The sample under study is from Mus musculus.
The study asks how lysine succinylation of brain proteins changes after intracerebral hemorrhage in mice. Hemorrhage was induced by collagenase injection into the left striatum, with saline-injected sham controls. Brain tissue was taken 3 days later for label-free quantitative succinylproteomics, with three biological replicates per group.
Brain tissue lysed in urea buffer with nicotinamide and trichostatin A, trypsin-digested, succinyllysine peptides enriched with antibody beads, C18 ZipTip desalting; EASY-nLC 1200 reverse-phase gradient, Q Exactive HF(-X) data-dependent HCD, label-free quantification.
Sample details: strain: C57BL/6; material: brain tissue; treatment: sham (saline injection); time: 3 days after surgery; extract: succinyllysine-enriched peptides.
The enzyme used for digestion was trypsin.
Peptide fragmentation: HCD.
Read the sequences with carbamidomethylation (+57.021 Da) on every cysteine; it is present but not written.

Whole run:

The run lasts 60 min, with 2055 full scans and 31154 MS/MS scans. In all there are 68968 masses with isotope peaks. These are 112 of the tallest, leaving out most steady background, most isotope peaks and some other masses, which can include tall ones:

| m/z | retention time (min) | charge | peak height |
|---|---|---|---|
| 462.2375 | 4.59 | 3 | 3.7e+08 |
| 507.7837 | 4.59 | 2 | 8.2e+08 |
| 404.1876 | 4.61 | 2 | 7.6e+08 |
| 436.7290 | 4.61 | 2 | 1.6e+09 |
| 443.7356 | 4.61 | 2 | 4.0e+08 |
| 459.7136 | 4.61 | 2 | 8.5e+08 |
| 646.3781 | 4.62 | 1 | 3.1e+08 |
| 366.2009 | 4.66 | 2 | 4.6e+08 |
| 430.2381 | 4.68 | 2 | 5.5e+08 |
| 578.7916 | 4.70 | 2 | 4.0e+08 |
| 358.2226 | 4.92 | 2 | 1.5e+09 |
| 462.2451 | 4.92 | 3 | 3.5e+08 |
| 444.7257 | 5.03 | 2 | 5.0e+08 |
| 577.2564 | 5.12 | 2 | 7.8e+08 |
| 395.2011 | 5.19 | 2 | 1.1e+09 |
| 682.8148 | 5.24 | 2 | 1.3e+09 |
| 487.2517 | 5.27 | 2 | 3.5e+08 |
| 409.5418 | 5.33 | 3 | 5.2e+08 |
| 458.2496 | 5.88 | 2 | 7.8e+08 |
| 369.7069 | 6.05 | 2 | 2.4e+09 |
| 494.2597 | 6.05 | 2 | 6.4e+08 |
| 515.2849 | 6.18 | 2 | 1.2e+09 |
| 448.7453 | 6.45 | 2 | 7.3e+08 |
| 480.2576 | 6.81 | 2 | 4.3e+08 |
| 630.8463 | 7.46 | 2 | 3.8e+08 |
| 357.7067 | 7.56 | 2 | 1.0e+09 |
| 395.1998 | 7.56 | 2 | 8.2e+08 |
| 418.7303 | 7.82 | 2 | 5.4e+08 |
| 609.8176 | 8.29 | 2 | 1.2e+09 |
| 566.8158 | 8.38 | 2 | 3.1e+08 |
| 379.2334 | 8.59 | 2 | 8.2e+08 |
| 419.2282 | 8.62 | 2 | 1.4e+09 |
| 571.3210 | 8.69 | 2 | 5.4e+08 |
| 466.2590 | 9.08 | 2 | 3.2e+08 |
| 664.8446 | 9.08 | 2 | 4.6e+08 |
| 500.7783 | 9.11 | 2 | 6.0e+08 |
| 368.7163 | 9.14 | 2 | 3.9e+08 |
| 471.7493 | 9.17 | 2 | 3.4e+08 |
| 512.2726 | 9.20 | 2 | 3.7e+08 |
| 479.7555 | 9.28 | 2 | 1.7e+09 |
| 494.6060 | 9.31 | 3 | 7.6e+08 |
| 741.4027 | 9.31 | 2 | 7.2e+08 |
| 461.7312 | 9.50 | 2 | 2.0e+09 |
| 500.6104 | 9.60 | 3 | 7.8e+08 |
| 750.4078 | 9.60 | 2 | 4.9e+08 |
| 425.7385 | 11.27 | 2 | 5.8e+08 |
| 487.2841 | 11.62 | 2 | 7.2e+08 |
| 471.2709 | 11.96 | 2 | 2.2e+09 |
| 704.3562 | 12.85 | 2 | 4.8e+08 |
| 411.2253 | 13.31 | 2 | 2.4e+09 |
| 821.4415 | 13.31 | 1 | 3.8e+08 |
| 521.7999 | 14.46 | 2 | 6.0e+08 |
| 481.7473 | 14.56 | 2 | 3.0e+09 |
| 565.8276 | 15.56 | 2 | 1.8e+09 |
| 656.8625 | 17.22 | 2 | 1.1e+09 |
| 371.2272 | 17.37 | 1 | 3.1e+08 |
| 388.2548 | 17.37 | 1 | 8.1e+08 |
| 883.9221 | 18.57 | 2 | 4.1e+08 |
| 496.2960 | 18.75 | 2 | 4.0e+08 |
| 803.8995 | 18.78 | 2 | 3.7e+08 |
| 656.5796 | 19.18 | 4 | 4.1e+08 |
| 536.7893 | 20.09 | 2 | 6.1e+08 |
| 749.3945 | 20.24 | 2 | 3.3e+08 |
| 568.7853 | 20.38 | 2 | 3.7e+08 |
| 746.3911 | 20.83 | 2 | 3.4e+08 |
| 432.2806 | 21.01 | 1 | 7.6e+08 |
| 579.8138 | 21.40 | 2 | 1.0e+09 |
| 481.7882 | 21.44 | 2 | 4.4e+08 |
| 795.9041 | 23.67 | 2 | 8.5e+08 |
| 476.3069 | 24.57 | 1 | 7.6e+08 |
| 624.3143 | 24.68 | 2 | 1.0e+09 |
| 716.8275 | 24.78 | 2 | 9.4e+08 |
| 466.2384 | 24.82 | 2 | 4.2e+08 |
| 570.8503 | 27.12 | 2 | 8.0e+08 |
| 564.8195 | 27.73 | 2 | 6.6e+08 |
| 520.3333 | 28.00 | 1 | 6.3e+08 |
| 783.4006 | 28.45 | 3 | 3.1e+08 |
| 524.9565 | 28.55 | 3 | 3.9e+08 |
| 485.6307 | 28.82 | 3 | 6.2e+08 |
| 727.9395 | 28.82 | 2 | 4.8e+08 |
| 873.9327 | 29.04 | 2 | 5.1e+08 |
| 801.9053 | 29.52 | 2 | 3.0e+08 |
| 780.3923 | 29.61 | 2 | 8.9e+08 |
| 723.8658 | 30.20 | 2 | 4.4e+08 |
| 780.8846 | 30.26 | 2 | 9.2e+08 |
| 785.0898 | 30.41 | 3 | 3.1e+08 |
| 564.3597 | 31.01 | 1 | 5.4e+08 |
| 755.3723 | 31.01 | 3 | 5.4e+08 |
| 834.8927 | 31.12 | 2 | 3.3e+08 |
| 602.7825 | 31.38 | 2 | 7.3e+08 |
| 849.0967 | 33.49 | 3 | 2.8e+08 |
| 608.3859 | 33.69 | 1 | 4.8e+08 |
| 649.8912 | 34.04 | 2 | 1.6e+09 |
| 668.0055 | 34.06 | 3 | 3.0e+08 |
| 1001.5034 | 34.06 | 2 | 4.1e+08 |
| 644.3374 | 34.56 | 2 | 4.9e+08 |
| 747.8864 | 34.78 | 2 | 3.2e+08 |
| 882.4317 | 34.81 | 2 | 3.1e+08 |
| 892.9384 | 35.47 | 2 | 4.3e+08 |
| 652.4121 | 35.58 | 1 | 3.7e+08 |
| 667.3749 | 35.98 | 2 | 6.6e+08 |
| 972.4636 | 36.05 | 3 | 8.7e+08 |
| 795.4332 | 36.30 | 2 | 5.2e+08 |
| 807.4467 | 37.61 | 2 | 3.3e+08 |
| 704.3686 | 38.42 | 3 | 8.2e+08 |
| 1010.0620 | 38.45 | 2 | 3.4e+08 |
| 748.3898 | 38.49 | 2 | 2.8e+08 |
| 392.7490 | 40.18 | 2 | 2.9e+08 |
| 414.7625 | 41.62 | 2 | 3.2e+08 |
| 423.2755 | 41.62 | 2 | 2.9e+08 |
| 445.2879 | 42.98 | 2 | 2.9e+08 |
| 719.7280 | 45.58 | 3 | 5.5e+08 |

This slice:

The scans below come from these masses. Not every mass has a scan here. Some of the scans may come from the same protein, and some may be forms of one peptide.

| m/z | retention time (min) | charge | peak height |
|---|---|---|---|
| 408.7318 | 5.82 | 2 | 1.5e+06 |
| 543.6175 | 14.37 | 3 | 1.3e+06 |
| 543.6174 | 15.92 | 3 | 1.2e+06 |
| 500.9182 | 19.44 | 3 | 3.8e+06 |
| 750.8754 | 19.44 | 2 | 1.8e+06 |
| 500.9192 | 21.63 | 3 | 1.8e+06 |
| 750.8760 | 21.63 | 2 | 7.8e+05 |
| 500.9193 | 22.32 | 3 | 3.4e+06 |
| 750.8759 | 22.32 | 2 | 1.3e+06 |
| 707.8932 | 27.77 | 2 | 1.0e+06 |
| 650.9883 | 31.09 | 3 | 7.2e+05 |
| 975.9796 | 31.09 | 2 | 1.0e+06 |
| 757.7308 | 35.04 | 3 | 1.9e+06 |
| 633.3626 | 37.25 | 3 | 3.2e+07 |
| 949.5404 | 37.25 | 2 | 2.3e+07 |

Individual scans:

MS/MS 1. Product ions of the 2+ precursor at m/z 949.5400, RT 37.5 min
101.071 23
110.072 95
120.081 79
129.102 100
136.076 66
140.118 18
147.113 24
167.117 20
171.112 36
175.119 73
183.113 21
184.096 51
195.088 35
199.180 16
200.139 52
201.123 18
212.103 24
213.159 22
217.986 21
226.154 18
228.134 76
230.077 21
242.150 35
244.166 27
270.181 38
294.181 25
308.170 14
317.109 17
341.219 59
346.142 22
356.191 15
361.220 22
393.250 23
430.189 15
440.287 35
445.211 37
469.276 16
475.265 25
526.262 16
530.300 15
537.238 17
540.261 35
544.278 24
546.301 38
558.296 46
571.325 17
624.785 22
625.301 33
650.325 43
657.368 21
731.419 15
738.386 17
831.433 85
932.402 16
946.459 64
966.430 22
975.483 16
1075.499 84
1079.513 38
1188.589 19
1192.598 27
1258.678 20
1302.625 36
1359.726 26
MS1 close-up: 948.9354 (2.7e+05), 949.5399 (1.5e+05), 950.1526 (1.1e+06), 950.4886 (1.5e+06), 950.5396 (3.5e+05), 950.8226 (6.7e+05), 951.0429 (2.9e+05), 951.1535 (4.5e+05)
Peak labels: 175.119 y1 +R, 1258.678 y13, 1359.726 y14 +T, 171.112 b2 +GL, 270.181 b3 +V, 341.219 b4 +A, 440.287 b5 +V
What it could be:
  GLVAVVTGGASGLGLATAK(+100.02)R | 0.90

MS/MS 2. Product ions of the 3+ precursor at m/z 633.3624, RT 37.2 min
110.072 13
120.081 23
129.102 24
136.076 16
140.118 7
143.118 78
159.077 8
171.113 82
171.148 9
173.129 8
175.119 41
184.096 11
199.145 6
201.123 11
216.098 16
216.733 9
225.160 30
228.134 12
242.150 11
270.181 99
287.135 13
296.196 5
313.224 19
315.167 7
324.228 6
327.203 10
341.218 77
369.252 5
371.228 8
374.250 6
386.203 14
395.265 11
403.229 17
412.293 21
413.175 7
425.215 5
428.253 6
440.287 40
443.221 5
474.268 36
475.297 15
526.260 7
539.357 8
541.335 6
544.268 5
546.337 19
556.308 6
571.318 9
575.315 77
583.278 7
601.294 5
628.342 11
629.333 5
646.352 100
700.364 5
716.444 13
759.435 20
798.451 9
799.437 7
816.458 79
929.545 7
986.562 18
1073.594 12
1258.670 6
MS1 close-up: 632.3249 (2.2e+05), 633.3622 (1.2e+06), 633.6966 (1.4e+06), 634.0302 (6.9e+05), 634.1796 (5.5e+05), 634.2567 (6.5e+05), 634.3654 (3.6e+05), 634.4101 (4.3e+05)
Same neutral mass as scan 1, at another charge and at about the same time. Shared peaks include scan 1's b2, b3, b4, b5, y1 and y13.
Peak labels: 175.119 y1 +R, 403.229 y2 +K(+100.02), 474.268 y3 +A, 575.315 y4 +T, 646.352 y5 +A, 759.435 y6 +L, 816.458 y7 +G, 929.545 y8 +L, 986.562 y9 +G, 1073.594 y10 +S, 1258.670 y13 +GGA, 171.113 b2 +GL, 270.181 b3 +V, 341.218 b4 +A, 440.287 b5 +V, 539.357 b6 +V, 386.203 y2-NH3, 628.342 y5-H2O, 315.167 y5-NH3 2+, 798.451 y7-H2O, 799.437 y7-NH3, 143.118 a2, 313.224 a4, 412.293 a5, 159.077 TG internal, 171.148 VV-CO internal, 173.129 VT-CO internal, 199.145 VV internal, 201.123 VT internal, 216.098 TGG internal, 228.134 GLG internal, 242.150 GLA internal, 287.135 TGGA internal, 369.252 VAVV internal, 371.228 AVVT internal
What it could be:
  GLVAVVTGGASGLGLATAK(+100.02)R | 0.99

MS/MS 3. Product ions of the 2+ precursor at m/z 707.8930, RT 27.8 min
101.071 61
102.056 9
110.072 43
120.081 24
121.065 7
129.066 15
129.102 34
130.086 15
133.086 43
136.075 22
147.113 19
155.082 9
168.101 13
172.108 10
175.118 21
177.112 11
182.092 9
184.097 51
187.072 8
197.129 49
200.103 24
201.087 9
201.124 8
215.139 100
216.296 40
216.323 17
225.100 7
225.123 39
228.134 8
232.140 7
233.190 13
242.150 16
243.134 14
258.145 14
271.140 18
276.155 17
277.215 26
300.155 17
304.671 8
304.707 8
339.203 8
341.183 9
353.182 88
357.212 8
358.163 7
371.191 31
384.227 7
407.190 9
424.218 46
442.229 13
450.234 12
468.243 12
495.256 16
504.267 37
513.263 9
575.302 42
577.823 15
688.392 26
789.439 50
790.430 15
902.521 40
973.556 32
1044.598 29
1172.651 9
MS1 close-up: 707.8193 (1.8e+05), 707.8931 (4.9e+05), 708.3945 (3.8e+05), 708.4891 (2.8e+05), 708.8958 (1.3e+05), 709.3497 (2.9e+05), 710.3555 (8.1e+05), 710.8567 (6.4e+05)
Peak labels: 147.113 y1 +K, 276.155 y2 +E, 504.267 y3 +K(+100.02), 575.302 y4 +A, 688.392 y5 +L, 789.439 y6 +T, 902.521 y7 +L, 973.556 y8 +A, 1044.598 y9 +A, 1172.651 y10 +Q, 243.134 b2 +EI, 371.191 b3 +Q, 442.229 b4 +A, 513.263 b5 +A, 129.102 y1-H2O, 130.086 y1-NH3, 258.145 y2-H2O, 577.823 y10-H2O 2+, 225.123 b2-H2O, 353.182 b3-H2O, 424.218 b4-H2O, 495.256 b5-H2O, 102.056 a1, 215.139 a2, 172.108 QA-CO internal, 200.103 QA internal, 242.150 IQ internal, 271.140 QAA internal, 300.155 AK(+100.02) internal, 357.212 AALT internal, 358.163 K(+100.02)E internal, 384.227 IQAA internal, 101.071 imm. Q
What it could be:
  EIQAALTLAK(+100.02)EK | 0.99

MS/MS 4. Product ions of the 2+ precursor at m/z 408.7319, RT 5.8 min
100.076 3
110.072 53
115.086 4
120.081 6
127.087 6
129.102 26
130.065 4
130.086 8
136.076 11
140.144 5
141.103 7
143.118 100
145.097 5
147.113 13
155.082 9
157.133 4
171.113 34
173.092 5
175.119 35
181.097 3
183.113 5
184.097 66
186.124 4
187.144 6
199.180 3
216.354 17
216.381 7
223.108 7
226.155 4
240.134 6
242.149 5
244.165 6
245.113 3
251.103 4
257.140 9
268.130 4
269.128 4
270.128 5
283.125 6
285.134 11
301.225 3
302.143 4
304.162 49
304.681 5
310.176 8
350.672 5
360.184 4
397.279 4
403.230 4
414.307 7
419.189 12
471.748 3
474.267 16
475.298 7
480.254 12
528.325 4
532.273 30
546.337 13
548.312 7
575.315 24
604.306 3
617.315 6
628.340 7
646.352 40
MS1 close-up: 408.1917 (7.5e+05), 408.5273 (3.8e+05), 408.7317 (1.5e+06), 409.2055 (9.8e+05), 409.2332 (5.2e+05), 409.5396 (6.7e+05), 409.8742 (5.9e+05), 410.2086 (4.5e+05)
Relative to scan 2, the neutral mass is about 1081.62 Da lighter. Shared peaks include that scan's b2, y1, y2, y3, y4 and y5.
Peak labels: 175.119 y1 +R, 403.230 y2 +K(+100.02), 474.267 y3 +A, 575.315 y4 +T, 646.352 y5 +A, 171.113 b2 +GL, 242.149 b3 +A, 628.340 y5-H2O, 143.118 a2
What it could be:
  GLATAK(+100.02)R | 0.90

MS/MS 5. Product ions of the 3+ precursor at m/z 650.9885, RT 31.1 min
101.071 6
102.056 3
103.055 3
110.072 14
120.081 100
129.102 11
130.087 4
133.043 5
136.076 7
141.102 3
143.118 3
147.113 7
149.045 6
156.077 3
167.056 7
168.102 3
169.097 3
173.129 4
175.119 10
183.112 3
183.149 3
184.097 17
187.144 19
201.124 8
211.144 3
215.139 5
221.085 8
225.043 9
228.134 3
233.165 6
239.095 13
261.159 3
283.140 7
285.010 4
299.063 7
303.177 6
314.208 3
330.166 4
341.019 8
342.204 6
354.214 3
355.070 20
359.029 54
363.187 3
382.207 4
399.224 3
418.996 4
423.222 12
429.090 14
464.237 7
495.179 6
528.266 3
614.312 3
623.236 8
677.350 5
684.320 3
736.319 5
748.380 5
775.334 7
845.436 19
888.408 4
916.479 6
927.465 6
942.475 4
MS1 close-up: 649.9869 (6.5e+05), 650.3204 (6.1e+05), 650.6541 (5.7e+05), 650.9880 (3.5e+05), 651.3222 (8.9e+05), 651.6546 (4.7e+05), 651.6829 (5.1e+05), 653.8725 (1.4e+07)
Peak labels: 147.113 y1 +K, 363.187 y3 +SE, 464.237 y4 +T, 677.350 y6 +NV, 748.380 y7 +A, 845.436 y8 +P, 423.222 y8 2+, 916.479 y9 +A, 342.204 b2 +K(+100.02)L, 399.224 b3 +G, 528.266 b4 +E, 775.334 b6 +SC, 888.408 b7 +I, 129.102 y1-H2O, 130.087 y1-NH3, 330.166 y6-H2O 2+, 201.124 a1, 314.208 a2, 283.140 PAN internal, 382.207 PANV internal, 102.056 imm. E, 120.081 imm. F, 133.043 imm. C(cam)
What it could be:
  K(+100.02)LGESCIFAPANVTSEK | 0.99

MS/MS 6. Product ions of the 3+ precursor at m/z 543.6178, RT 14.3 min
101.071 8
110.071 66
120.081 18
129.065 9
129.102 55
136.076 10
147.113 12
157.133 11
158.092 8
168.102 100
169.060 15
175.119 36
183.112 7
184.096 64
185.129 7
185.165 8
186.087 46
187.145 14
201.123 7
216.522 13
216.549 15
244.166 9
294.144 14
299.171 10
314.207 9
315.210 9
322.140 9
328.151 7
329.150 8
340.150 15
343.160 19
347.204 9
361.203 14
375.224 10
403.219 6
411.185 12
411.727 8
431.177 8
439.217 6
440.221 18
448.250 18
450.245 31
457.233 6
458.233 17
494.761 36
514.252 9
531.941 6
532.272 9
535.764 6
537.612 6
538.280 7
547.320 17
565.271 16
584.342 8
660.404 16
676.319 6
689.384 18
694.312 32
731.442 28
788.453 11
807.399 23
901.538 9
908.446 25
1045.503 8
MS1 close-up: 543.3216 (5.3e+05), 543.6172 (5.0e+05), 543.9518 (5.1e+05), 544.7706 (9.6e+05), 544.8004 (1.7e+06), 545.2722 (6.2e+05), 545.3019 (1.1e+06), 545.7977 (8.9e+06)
Peak labels: 175.119 y1 +R, 450.245 y3 +FQ, 565.271 y4 +D, 694.312 y5 +E, 807.399 y6 +L, 908.446 y7 +T, 1045.503 y8 +H, 343.160 b2 +K(+100.02)N, 584.342 b4 +KI, 361.203 b5 2+ +H, 411.727 b6 2+ +T, 158.092 y1-NH3, 514.252 y8-H2O 2+, 201.123 a1, 537.612 precursor-H2O 3+, 101.071 imm. Q, 110.071 imm. H, 120.081 imm. F
What it could be:
  K(+100.02)NKIHTLEDFQR | 0.70
  KNK(+100.02)IHTLEDFQR | 0.30
Localization is not certain.

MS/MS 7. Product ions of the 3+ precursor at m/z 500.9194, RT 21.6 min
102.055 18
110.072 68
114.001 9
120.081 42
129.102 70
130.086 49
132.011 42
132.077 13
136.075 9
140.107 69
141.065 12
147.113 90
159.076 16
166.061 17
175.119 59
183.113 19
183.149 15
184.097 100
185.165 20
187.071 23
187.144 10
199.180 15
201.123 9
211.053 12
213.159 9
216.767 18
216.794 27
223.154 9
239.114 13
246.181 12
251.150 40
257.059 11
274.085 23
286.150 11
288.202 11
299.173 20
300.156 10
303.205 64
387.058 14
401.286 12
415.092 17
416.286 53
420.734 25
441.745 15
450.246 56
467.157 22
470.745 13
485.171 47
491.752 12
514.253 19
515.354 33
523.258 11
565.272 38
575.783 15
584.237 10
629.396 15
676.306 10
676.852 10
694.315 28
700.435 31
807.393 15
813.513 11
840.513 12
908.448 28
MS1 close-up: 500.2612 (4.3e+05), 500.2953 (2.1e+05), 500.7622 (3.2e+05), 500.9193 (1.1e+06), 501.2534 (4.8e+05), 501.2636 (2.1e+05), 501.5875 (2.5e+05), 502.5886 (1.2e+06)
Peak labels: 175.119 y1 +R, 450.246 y3 +FQ, 565.272 y4 +D, 694.315 y5 +E, 807.393 y6 +L, 908.448 y7 +T, 523.258 y8 2+ +H, 286.150 y2-NH3, 676.306 y5-H2O, 514.253 y8-H2O 2+, 102.055 imm. E, 110.072 imm. H, 120.081 imm. F
What it could be:
  NK(+100.02)IHTLEDFQR | 0.99

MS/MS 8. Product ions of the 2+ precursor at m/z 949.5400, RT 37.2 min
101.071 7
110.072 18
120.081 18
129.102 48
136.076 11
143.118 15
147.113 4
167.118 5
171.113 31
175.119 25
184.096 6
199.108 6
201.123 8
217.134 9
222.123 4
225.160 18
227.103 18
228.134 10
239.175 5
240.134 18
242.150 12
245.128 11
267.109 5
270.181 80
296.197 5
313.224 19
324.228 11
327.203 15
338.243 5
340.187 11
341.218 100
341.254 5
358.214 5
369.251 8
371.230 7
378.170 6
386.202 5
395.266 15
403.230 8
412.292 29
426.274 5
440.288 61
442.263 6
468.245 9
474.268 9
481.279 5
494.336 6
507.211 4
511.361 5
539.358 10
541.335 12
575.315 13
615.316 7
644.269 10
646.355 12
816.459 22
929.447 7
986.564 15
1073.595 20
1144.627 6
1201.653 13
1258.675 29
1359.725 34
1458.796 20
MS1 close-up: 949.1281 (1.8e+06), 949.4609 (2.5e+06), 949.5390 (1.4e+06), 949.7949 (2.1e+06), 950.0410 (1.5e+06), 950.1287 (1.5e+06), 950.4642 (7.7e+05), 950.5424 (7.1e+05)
Same precursor as scan 1 and at about the same time. Recurring here: that scan's b2, b3, b4, b5, y1, y13 and y14.
Peak labels: 175.119 y1 +R, 403.230 y2 +K(+100.02), 474.268 y3 +A, 575.315 y4 +T, 646.355 y5 +A, 816.459 y7 +GL, 986.564 y9 +GL, 1073.595 y10 +S, 1144.627 y11 +A, 1201.653 y12 +G, 1258.675 y13 +G, 1359.725 y14 +T, 1458.796 y15 +V, 171.113 b2 +GL, 270.181 b3 +V, 341.218 b4 +A, 440.288 b5 +V, 539.358 b6 +V, 386.202 y2-NH3, 143.118 a2, 313.224 a4, 412.292 a5, 511.361 a6, 201.123 VT internal, 228.134 GLG internal, 242.150 GLA internal, 369.251 VAVV internal, 371.230 AVVT internal
What it could be:
  GLVAVVTGGASGLGLATAK(+100.02)R | 0.99

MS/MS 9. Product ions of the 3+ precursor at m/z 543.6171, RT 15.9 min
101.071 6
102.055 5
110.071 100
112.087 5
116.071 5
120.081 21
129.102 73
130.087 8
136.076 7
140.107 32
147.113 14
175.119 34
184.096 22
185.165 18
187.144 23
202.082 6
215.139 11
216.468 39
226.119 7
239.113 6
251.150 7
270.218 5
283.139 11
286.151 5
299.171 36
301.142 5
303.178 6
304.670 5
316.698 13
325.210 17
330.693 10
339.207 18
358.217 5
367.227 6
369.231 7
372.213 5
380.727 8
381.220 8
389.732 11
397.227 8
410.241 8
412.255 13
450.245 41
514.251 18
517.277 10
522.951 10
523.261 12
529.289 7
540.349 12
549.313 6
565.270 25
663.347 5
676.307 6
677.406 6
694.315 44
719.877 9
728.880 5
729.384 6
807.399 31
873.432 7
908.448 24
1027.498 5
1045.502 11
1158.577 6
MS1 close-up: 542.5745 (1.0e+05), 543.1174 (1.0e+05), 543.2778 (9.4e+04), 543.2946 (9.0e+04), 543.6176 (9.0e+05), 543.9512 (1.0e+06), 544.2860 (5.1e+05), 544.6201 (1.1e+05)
Against scan 7, this peptide measures about 128.09 Da heavier. The peaks in common include scan 7's y1, y3, y4, y5, y6, y7 and y8 2+.
Peak labels: 175.119 y1 +R, 303.178 y2 +Q, 450.245 y3 +F, 565.270 y4 +D, 283.139 y4 2+, 694.315 y5 +E, 807.399 y6 +L, 908.448 y7 +T, 1045.502 y8 +H, 523.261 y8 2+, 1158.577 y9 +I, 286.151 y2-NH3, 676.307 y5-H2O, 1027.498 y8-H2O, 514.251 y8-H2O 2+, 226.119 b2-NH3, 187.144 TL-CO internal, 215.139 TL internal, 239.113 HT internal, 251.150 IH internal, 101.071 imm. Q, 102.055 imm. E, 110.071 imm. H, 112.087 imm. R-NH3, 120.081 imm. F
What it could be:
  KNK(+100.02)IHTLEDFQR | 0.98

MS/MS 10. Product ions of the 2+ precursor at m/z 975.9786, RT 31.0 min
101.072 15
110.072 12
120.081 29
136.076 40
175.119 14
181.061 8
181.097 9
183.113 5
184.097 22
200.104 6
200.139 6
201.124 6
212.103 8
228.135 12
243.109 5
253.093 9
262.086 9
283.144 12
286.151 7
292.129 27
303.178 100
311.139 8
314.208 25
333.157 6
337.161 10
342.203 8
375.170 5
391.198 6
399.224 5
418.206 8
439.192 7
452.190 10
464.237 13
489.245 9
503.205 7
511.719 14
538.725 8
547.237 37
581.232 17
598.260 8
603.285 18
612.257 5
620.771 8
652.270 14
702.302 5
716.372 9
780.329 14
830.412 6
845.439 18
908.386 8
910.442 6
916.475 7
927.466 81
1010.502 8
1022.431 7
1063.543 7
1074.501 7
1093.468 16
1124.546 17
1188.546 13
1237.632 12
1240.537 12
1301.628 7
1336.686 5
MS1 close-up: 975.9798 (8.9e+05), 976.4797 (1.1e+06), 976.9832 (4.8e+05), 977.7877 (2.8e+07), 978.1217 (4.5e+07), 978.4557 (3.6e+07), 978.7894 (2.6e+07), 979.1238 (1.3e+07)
The same neutral mass as scan 5, in a different charge state and at about the same time. Recurring here: that scan's b2, b3, y4, y8 and y9.
Peak labels: 464.237 y4, 845.439 y8, 916.475 y9 +A, 1063.543 y10 +F, 342.203 b2 +K(+100.02)L, 399.224 b3 +G, 201.124 a1, 314.208 a2, 120.081 imm. F
What it could be:
  K(+100.02)LGESCIFAPANVTSEK | 0.90

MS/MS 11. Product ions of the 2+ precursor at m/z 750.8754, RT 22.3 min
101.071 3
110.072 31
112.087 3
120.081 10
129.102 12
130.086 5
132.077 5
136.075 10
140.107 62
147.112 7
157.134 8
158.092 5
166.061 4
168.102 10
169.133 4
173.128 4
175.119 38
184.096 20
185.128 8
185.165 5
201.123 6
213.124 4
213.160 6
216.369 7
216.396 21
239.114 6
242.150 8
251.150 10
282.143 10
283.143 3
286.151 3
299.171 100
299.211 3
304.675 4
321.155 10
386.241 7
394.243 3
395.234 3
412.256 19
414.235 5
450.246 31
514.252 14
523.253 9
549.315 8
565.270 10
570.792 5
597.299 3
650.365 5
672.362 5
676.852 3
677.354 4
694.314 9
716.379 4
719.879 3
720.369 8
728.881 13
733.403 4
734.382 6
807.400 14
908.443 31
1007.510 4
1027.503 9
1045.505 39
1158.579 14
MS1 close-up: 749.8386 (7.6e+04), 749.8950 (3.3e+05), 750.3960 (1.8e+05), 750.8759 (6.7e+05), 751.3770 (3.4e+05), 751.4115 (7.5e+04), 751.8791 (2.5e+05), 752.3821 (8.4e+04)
The same neutral mass as scan 7, in a different charge state. Recurring here: scan 7's y1, y3, y4, y5, y6, y7 and y8 2+.
Peak labels: 175.119 y1 +R, 450.246 y3 +FQ, 565.270 y4 +D, 694.314 y5 +E, 807.400 y6 +L, 908.443 y7 +T, 1045.505 y8 +H, 523.253 y8 2+, 1158.579 y9 +I, 158.092 y1-NH3, 286.151 y2-NH3, 1027.503 y8-H2O, 514.252 y8-H2O 2+, 570.792 y9-H2O 2+, 101.071 imm. Q, 110.072 imm. H, 112.087 imm. R-NH3, 120.081 imm. F
What it could be:
  NK(+100.02)IHTLEDFQR | 0.99

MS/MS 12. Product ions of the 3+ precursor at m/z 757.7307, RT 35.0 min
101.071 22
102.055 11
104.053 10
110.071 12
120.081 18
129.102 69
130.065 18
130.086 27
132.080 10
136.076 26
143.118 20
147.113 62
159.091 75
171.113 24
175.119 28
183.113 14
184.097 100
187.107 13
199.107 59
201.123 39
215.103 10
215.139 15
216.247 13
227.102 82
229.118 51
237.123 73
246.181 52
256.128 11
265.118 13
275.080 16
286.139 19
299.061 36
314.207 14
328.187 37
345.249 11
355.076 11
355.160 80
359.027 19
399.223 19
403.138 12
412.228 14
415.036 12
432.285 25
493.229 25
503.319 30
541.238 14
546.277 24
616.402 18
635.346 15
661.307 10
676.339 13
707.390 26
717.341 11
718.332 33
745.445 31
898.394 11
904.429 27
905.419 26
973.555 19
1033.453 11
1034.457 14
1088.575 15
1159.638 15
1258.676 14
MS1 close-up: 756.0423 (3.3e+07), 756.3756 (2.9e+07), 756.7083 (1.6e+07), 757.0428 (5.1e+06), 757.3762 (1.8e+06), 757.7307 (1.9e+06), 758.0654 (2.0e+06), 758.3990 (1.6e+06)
Peak labels: 147.113 y1 +K, 412.228 y3 +HQ, 676.339 y5 +TY, 1088.575 y8 +AIK(+100.02), 1258.676 y10 +AV, 229.118 b2 +ID, 328.187 b3 +V, 399.223 b4 +A, 129.102 y1-H2O, 130.086 y1-NH3, 201.123 a2, 101.071 imm. Q, 110.071 imm. H, 136.076 imm. Y
What it could be:
  IDVAVNCAGIAVAIK(+100.02)TYHQK | 0.90

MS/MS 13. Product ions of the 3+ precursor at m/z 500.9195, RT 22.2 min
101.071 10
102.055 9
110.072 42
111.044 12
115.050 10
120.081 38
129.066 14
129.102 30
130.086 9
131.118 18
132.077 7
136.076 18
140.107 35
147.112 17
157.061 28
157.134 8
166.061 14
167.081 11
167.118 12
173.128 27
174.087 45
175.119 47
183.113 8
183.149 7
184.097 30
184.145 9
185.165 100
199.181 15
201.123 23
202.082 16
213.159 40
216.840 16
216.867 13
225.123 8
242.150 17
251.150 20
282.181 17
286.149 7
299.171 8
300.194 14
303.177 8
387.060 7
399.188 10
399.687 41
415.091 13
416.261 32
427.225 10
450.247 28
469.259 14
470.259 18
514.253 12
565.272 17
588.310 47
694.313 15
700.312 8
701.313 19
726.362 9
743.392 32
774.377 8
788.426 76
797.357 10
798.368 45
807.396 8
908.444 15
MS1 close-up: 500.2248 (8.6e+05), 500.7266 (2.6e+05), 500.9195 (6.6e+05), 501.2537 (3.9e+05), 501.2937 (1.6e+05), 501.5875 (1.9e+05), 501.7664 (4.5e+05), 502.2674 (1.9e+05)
Same precursor as scan 7. The peaks in common include scan 7's y1, y3, y4, y5, y6 and y7.
Peak labels: 175.119 y1 +R, 303.177 y2 +Q, 450.247 y3 +F, 565.272 y4 +D, 694.313 y5 +E, 807.396 y6 +L, 908.444 y7 +T, 286.149 y2-NH3, 514.253 y8-H2O 2+, 101.071 imm. Q, 102.055 imm. E, 110.072 imm. H, 120.081 imm. F
What it could be:
  NK(+100.02)IHTLEDFQR | 0.99

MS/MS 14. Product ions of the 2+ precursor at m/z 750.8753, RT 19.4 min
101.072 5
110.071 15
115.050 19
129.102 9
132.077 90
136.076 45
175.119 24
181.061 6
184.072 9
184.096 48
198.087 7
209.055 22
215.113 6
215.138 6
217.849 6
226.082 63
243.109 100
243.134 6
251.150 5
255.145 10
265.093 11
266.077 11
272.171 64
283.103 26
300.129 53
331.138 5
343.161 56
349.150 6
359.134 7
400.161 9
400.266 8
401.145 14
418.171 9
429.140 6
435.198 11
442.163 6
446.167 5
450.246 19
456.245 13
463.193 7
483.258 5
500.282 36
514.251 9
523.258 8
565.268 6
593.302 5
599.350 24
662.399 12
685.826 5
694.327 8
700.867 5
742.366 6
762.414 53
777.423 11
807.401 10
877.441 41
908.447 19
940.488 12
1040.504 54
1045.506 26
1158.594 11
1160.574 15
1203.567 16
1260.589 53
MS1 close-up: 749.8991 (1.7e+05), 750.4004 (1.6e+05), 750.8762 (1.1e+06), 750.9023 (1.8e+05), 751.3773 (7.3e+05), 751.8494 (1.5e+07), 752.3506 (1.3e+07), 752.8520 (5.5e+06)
Same precursor as scan 11, but 3 min earlier. Recurring here: that scan's y1, y3, y4, y6, y7, y8, y8 2+ and y9.
Peak labels: 175.119 y1 +R, 450.246 y3 +FQ, 565.268 y4 +D, 807.401 y6 +LE, 908.447 y7 +T, 1045.506 y8 +H, 523.258 y8 2+, 1158.594 y9 +I, 343.161 b2 +NK(+100.02), 456.245 b3 +I, 593.302 b4 +H, 514.251 y8-H2O 2+, 742.366 precursor-NH3 2+, 101.072 imm. Q, 110.071 imm. H
What it could be:
  NK(+100.02)IHTLEDFQR | 0.99

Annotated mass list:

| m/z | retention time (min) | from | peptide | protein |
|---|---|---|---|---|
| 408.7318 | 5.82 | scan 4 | GLATAK(+100.02)R | Hsd17b10 |
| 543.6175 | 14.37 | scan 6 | K(+100.02)NKIHTLEDFQR (site uncertain) | Hsd17b10 |
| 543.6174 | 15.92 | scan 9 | KNK(+100.02)IHTLEDFQR | Hsd17b10 |
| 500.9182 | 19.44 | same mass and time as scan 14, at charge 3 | NK(+100.02)IHTLEDFQR | Hsd17b10 |
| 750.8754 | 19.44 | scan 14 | NK(+100.02)IHTLEDFQR | Hsd17b10 |
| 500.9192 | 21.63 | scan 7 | NK(+100.02)IHTLEDFQR | Hsd17b10 |
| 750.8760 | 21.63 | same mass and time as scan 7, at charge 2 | NK(+100.02)IHTLEDFQR | Hsd17b10 |
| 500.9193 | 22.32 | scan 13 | NK(+100.02)IHTLEDFQR | Hsd17b10 |
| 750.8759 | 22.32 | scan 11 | NK(+100.02)IHTLEDFQR | Hsd17b10 |
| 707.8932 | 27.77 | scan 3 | EIQAALTLAK(+100.02)EK | Hsd17b10 |
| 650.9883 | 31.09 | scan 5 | K(+100.02)LGESCIFAPANVTSEK | Hsd17b10 |
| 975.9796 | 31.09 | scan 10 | K(+100.02)LGESCIFAPANVTSEK | Hsd17b10 |
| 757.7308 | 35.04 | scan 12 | IDVAVNCAGIAVAIK(+100.02)TYHQK | Hsd17b10 |
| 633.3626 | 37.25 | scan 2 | GLVAVVTGGASGLGLATAK(+100.02)R | Hsd17b10 |
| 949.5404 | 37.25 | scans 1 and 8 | GLVAVVTGGASGLGLATAK(+100.02)R | Hsd17b10 |

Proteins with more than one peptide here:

- Scans 1, 2, 3, 4, 5, 6, 7, 8, 9, 10, 11, 12, 13 and 14: 7 peptides of 3-hydroxyacyl-CoA dehydrogenase type-2 (Hsd17b10, A2AFQ2). These scans cover residues 10-29, 53-81 and 85-116 of its 271 residues.